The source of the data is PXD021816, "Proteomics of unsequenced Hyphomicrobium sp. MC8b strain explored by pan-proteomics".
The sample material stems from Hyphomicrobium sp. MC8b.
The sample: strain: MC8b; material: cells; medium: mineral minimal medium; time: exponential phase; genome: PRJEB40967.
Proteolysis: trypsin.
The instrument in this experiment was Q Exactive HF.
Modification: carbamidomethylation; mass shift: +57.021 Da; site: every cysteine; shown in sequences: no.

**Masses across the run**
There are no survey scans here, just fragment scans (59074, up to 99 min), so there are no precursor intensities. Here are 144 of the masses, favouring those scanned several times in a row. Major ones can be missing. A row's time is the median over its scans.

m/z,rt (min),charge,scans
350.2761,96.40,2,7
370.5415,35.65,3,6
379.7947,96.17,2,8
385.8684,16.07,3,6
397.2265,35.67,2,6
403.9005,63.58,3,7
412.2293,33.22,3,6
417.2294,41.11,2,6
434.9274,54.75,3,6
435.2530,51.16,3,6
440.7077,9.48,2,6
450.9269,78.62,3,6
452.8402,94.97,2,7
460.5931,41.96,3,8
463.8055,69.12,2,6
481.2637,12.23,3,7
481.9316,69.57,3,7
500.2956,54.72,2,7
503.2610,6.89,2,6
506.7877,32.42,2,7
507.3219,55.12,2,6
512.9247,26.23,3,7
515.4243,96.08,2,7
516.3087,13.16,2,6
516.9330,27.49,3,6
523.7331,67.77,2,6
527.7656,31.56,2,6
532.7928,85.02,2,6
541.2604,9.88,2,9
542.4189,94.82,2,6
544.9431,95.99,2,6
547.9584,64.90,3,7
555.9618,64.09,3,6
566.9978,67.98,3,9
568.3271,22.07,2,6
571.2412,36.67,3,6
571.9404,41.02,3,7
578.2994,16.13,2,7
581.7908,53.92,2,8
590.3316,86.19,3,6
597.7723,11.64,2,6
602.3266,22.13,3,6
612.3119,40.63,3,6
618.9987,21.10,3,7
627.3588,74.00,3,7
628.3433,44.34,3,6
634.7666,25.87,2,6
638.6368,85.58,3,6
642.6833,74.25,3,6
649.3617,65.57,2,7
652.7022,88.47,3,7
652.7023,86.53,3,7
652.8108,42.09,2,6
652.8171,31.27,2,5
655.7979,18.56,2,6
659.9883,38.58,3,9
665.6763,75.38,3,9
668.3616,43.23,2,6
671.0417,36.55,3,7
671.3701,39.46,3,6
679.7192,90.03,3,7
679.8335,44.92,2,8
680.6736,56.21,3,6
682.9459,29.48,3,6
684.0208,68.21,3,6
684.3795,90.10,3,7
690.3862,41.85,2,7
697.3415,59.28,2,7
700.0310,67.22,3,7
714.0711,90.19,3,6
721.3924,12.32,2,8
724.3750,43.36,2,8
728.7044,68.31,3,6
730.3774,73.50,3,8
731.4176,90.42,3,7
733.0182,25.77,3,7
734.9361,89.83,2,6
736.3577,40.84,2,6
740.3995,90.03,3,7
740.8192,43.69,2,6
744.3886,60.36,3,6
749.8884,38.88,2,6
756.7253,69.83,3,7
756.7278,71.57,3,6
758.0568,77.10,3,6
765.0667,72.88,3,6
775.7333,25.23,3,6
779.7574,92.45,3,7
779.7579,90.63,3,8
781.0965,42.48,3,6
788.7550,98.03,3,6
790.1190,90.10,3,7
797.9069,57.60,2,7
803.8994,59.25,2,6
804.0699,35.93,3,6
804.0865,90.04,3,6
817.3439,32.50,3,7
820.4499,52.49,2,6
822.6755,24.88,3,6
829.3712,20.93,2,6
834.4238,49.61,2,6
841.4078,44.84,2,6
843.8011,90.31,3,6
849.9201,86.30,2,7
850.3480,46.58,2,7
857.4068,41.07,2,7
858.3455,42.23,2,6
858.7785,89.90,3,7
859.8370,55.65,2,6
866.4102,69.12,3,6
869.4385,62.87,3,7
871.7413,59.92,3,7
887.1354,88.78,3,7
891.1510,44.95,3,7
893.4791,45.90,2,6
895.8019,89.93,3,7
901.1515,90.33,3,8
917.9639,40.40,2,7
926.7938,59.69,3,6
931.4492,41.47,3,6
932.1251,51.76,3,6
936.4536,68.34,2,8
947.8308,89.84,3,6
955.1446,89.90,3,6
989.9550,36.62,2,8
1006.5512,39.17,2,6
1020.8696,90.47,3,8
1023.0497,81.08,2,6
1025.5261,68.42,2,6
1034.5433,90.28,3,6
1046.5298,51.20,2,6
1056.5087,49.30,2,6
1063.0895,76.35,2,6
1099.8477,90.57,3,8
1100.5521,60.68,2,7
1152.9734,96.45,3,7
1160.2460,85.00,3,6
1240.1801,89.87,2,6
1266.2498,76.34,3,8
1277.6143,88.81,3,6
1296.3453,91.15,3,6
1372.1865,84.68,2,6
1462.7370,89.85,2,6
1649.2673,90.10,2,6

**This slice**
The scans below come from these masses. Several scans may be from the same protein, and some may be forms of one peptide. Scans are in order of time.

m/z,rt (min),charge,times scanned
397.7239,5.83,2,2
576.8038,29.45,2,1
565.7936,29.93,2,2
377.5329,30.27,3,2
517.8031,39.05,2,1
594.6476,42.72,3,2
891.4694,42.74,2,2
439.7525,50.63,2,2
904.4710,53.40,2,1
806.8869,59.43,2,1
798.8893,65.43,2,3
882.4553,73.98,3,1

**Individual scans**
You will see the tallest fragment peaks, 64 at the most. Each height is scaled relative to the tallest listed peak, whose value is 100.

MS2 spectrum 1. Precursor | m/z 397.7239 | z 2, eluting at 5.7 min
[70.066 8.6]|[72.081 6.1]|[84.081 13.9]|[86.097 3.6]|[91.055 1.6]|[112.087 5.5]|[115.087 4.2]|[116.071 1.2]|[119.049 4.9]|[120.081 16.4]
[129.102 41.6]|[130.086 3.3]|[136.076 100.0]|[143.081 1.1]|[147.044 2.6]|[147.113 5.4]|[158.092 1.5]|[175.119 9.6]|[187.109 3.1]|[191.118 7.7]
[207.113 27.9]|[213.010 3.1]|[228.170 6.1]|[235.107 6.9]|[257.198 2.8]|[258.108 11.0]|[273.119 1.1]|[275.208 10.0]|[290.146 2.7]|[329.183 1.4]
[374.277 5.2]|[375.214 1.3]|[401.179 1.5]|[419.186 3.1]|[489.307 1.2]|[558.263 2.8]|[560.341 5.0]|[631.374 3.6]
What each peak is:
147.113 y1
275.208 y2
374.277 y3
560.341 y5
631.374 y6
235.107 b2
129.102 y1-H2O
130.086 y1-NH3
257.198 y2-H2O
207.113 a2
228.170 VK internal
258.108 AGE internal
72.081 immonium V
84.081 immonium K-NH3
136.076 immonium Y
Leading candidate: YAGEVKK [85%]

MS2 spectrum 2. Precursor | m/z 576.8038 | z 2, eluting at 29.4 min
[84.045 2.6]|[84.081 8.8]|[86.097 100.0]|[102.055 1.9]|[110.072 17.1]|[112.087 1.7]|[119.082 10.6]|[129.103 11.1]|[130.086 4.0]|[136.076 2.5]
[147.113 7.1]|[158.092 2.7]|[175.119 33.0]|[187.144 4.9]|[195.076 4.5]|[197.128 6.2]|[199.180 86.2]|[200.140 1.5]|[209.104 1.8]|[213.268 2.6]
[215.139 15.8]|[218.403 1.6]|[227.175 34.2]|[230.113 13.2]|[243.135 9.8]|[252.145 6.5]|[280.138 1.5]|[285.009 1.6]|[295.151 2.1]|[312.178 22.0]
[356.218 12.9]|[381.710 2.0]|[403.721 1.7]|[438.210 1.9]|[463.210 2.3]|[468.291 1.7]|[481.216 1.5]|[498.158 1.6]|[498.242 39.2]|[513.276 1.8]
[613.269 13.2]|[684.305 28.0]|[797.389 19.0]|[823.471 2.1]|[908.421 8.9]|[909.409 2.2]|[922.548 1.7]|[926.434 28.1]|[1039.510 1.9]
What each peak is:
175.119 y1
312.178 y2
797.389 y7
926.434 y8
1039.510 y9
227.175 b2
356.218 b3
158.092 y1-NH3
295.151 y2-NH3
908.421 y8-H2O
909.409 y8-NH3
199.180 a2
215.139 IE-CO internal
243.135 IE internal
84.045 immonium E-H2O
86.097 immonium L/I
102.055 immonium E
110.072 immonium H
112.087 immonium R-NH3
Leading candidate: LIEVADAEHR [75%]

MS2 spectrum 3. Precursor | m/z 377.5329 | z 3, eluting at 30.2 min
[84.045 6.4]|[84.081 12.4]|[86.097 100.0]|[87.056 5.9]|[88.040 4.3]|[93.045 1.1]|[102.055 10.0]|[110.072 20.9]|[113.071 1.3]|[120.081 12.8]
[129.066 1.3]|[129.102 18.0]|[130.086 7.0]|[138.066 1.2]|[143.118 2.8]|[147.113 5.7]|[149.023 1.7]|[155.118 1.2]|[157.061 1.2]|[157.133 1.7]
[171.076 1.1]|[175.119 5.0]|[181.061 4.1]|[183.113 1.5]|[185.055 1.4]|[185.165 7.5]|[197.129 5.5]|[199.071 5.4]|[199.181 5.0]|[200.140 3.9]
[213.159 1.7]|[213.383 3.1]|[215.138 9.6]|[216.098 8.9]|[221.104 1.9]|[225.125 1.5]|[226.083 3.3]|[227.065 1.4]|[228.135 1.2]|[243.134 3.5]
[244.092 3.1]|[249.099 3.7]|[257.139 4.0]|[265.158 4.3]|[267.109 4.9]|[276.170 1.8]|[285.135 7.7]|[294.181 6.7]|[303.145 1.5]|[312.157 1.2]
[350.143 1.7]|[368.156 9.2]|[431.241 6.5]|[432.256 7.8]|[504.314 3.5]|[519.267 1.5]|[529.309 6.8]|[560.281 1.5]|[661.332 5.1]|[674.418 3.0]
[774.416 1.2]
What each peak is:
147.113 y1
294.181 y2
431.241 y3
661.332 y5
774.416 y6
244.092 b2
129.102 y1-H2O
130.086 y1-NH3
276.170 y2-H2O
226.083 b2-H2O
227.065 b2-NH3
88.040 a1
216.098 a2
215.138 LE-CO internal
225.125 LE-H2O internal
243.134 LE internal
257.139 HF-CO internal
285.135 HF internal
350.143 ETH-H2O internal
368.156 ETH internal
84.045 immonium E-H2O
84.081 immonium K-NH3
86.097 immonium L/I
102.055 immonium E
110.072 immonium H
120.081 immonium F
Leading candidate: DQLLETHFK [45%] or INELTEHFK [45%]

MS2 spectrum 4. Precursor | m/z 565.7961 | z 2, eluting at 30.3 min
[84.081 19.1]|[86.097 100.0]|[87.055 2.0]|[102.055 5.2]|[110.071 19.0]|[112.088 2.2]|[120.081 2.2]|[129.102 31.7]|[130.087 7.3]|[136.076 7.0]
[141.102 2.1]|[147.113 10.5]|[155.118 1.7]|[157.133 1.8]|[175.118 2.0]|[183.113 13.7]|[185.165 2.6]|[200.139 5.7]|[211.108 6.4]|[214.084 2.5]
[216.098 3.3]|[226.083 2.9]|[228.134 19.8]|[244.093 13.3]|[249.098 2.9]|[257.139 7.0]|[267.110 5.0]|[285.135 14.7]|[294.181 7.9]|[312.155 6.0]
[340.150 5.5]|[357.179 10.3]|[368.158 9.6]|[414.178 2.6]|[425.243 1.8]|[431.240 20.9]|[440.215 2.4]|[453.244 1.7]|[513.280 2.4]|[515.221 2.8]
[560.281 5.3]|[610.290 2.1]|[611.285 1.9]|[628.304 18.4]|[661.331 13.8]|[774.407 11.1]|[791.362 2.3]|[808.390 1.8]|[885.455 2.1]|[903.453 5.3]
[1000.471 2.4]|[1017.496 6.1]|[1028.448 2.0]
What each peak is:
147.113 y1
294.181 y2
431.240 y3
560.281 y4
661.331 y5
774.407 y6
903.453 y7
1017.496 y8
228.134 b2
357.179 b3
129.102 y1-H2O
130.087 y1-NH3
885.455 y7-H2O
1000.471 y8-NH3
211.108 b2-NH3
340.150 b3-NH3
200.139 a2
216.098 NE-CO internal
226.083 NE-H2O internal
244.093 NE internal
249.098 EH-H2O internal
257.139 HF-CO internal
267.110 EH internal
285.135 HF internal
368.158 TEH internal
414.178 EHF internal
515.221 TEHF internal
84.081 immonium K-NH3
86.097 immonium L/I
87.055 immonium N
102.055 immonium E
110.071 immonium H
120.081 immonium F
Leading candidate: INELTEHFK [99%]

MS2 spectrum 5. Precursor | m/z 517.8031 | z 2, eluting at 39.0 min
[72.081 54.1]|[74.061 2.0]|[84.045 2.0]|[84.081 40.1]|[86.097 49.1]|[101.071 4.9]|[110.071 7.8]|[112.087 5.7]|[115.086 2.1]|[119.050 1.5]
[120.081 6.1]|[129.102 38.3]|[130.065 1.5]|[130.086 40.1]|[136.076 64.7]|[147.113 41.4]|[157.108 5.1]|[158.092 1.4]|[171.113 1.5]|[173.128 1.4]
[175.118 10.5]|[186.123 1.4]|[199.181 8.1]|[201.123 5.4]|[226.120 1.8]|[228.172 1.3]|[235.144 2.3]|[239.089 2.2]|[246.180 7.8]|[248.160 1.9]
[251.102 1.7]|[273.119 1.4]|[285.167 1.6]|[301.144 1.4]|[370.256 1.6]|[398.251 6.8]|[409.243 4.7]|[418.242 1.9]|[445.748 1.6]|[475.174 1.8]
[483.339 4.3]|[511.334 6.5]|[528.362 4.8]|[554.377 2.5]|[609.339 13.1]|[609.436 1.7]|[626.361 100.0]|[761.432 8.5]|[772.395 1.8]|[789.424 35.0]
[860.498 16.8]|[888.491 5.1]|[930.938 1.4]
What each peak is:
147.113 y1
246.180 y2
409.243 y3
285.167 b2
398.251 b3
511.334 b4
626.361 b5
789.424 b6
888.491 b7
129.102 y1-H2O
130.086 y1-NH3
228.172 y2-H2O
609.339 b5-NH3
772.395 b6-NH3
370.256 a3
483.339 a4
761.432 a6
860.498 a7
72.081 immonium V
84.045 immonium Q-NH3
84.081 immonium K-NH3
86.097 immonium L/I
101.071 immonium Q
112.087 immonium R-NH3
136.076 immonium Y
Leading candidate: RQLLDYVK [99%]

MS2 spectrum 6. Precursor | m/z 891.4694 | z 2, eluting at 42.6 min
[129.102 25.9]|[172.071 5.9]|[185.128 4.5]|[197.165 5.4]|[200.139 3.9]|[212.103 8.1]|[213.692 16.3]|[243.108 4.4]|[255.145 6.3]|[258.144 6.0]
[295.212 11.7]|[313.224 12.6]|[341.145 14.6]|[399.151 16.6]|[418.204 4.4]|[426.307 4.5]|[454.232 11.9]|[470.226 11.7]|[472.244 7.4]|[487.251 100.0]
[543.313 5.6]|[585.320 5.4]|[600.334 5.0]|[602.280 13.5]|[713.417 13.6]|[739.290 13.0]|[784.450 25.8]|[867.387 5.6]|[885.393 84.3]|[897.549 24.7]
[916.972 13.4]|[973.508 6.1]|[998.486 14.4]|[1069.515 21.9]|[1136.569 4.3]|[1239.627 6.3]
What each peak is:
487.251 y4
602.280 y5
885.393 y8
998.486 y9
1069.515 y10
1239.627 y12
313.224 b3
543.313 b5
600.334 b6
713.417 b7
784.450 b8
897.549 b9
129.102 y1-H2O
258.144 y2-H2O
470.226 y4-NH3
867.387 y8-H2O
295.212 b3-H2O
185.128 IA internal
212.103 PN internal
341.145 PNE internal
399.151 PADD internal
Leading candidate: K[Methyl]AVSE[Methyl]GIAIPADDPNEK [45%]

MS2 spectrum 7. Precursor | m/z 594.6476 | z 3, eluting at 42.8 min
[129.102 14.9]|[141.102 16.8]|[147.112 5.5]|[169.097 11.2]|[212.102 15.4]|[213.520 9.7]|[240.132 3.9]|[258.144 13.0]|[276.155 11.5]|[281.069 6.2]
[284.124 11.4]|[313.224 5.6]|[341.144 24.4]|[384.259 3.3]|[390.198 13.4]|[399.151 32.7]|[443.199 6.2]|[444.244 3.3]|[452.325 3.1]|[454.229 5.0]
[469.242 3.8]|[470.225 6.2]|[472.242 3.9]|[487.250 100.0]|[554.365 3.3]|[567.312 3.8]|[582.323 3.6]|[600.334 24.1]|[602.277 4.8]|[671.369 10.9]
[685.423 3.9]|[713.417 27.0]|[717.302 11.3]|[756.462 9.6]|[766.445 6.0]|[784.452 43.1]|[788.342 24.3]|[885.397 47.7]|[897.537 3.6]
What each peak is:
147.112 y1
276.155 y2
390.198 y3
487.250 y4
602.277 y5
717.302 y6
788.342 y7
885.397 y8
443.199 y8++
313.224 b3
600.334 b6
713.417 b7
784.452 b8
897.537 b9
129.102 y1-H2O
258.144 y2-H2O
469.242 y4-H2O
470.225 y4-NH3
582.323 b6-H2O
766.445 b8-H2O
685.423 a7
756.462 a8
141.102 PA-CO internal
169.097 PA internal
212.102 PN internal
284.124 PAD internal
341.144 PNE internal
399.151 PADD internal
Leading candidate: K[Methyl]AVSE[Methyl]GIAIPADDPNEK [70%]

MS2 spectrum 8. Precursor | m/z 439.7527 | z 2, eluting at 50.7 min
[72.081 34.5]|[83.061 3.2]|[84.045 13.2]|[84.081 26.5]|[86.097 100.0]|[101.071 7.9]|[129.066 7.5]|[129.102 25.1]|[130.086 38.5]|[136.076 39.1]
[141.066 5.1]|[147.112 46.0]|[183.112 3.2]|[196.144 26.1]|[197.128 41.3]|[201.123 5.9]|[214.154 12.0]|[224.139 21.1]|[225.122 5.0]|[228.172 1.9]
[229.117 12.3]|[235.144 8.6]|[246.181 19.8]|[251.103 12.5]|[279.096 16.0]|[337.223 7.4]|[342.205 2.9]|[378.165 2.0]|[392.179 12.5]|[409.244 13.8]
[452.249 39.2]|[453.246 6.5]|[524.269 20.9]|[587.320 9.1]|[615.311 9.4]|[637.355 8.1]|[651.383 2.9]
Compared with scan 5, this peptide measures about 156.10 Da lighter. The peaks in common include scan 5's y1, y2 and y3.
What each peak is:
147.112 y1
246.181 y2
409.244 y3
524.269 y4
637.355 y5
129.102 y1-H2O
130.086 y1-NH3
228.172 y2-H2O
224.139 b2-H2O
225.122 b2-NH3
337.223 b3-H2O
452.249 b4-H2O
615.311 b5-H2O
101.071 a1
214.154 a2
201.123 LD-CO internal
229.117 LD internal
251.103 DY-CO internal
279.096 DY internal
378.165 DYV internal
392.179 LDY internal
72.081 immonium V
84.045 immonium Q-NH3
84.081 immonium K-NH3
86.097 immonium L/I
136.076 immonium Y
Leading candidate: QLLDYVK [99%]

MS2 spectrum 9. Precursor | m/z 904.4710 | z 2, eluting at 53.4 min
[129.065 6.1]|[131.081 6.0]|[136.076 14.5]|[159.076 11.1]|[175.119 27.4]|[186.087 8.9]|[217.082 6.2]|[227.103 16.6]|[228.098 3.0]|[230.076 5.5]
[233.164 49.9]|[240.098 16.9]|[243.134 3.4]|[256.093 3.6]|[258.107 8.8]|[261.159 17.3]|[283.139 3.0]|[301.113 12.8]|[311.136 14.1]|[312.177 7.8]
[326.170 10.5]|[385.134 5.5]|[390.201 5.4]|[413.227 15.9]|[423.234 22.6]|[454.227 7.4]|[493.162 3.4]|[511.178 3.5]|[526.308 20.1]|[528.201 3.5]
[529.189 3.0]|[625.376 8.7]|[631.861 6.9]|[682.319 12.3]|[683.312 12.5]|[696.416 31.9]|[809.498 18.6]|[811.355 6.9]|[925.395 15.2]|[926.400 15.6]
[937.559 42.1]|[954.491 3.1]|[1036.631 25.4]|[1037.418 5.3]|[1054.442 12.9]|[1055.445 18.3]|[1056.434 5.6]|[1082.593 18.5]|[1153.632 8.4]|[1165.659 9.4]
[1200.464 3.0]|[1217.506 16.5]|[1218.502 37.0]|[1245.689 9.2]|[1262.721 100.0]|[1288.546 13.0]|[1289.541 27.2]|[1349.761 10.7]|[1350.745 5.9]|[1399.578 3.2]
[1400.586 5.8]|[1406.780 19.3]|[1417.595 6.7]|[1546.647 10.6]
What each peak is:
175.119 y1
312.177 y2
413.227 y3
526.308 y4
625.376 y5
696.416 y6
809.498 y7
937.559 y8
1036.631 y9
1165.659 y10
1262.721 y11
631.861 y11++
1349.761 y12
1406.780 y13
186.087 b2
301.113 b3
1245.689 y11-NH3
385.134 b4-NH3
528.201 b6-H2O
529.189 b6-NH3
131.081 TG-CO internal
159.076 TG internal
217.082 DT internal
227.103 PE internal
230.076 ND internal
326.170 PEV internal
454.227 PEVQ internal
Leading candidate: ANDTGSPEVQIAVLTHR [99%]

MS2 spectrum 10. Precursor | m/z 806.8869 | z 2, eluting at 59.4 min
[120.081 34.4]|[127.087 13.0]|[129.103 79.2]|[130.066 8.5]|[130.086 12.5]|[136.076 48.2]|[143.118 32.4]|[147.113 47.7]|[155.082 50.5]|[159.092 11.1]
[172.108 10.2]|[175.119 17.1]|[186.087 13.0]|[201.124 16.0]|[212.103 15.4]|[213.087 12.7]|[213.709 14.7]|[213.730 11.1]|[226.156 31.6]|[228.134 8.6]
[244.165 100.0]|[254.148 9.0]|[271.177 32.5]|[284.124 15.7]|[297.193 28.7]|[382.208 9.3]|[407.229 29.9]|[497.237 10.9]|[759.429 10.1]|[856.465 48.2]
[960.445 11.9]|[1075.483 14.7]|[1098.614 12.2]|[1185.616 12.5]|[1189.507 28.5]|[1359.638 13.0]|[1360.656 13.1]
What each peak is:
147.113 y1
244.165 y2
407.229 y3
960.445 y7
1075.483 y8
1189.507 y9
1359.638 y11
254.148 b3
130.086 y1-NH3
129.103 a2
226.156 a3
127.087 GP-CO internal
155.082 GP internal
212.103 GPG internal
228.134 LN internal
382.208 PGLN internal
497.237 PGLND internal
136.076 immonium Y
159.092 immonium W
Leading candidate: VGPGLNDSYW[Oxidation]TYPK [70%]

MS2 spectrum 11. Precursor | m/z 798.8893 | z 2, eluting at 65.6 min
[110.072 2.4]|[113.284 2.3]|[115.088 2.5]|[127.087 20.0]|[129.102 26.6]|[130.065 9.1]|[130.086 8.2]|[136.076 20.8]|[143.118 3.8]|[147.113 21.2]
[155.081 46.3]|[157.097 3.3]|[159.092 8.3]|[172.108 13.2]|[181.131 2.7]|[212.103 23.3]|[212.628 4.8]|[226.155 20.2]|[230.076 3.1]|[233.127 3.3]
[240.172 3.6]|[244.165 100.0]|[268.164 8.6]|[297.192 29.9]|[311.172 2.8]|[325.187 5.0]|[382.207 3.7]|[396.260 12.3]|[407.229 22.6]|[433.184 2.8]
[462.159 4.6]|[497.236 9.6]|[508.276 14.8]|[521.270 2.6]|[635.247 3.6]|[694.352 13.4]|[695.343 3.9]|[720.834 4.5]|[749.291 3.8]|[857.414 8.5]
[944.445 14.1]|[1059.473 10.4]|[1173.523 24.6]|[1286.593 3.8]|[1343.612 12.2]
What each peak is:
147.113 y1
244.165 y2
407.229 y3
508.276 y4
694.352 y5
857.414 y6
944.445 y7
1059.473 y8
1173.523 y9
1286.593 y10
1343.612 y11
720.834 y12++
157.097 b2
311.172 b4
130.086 y1-NH3
521.270 b6-NH3
129.102 a2
226.155 a3
127.087 GP-CO internal
155.081 GP internal
212.103 GPG internal
230.076 ND internal
268.164 PGL internal
325.187 GPGL internal
382.207 PGLN internal
497.236 PGLND internal
136.076 immonium Y
159.092 immonium W
Leading candidate: VGPGLNDSYWTYPK [99%]

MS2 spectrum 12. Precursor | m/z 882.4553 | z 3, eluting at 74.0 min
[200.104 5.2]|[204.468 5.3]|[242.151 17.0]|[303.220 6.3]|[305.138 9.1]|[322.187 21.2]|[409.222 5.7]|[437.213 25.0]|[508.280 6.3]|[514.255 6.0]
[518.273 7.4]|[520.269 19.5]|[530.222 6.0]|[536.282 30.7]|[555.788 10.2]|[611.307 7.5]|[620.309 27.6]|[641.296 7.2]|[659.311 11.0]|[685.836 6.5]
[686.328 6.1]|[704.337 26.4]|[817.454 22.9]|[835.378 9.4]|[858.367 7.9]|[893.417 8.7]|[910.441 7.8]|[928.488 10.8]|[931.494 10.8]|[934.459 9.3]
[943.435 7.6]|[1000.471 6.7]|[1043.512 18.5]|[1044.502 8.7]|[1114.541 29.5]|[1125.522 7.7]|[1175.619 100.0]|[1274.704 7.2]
What each peak is: none made
Leading candidate: no confident match

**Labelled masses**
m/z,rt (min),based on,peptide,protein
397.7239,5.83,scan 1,YAGEVKK,pnp
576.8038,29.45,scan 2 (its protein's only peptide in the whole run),LIEVADAEHR (uncertain),"Alpha/beta hydrolase family protein (A0A1I7MUD3), if the peptide is right (rests on one peptide)"
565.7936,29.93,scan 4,INELTEHFK,rpsO
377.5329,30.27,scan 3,DQLLETHFK (only a guess),-
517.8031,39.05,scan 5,RQLLDYVK,rpsO
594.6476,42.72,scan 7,K[Methyl]AVSE[Methyl]GIAIPADDPNEK (uncertain),"pnp, if the peptide is right"
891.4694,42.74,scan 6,K[Methyl]AVSE[Methyl]GIAIPADDPNEK (only a guess),"pnp, if the peptide is right"
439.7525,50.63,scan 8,QLLDYVK,rpsO
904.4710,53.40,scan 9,ANDTGSPEVQIAVLTHR,rpsO
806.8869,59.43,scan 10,VGPGLNDSYW[Oxidation]TYPK (uncertain),-
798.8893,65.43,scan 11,VGPGLNDSYWTYPK,-
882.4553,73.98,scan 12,unassigned,-

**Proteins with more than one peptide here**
- Scans 4, 5, 8 and 9: 4 peptides of Small ribosomal subunit protein uS15 (rpsO, N0BCP3, Hyphomicrobium denitrificans). These scans cover residues 23-48 and 68-75 of its 93 residues.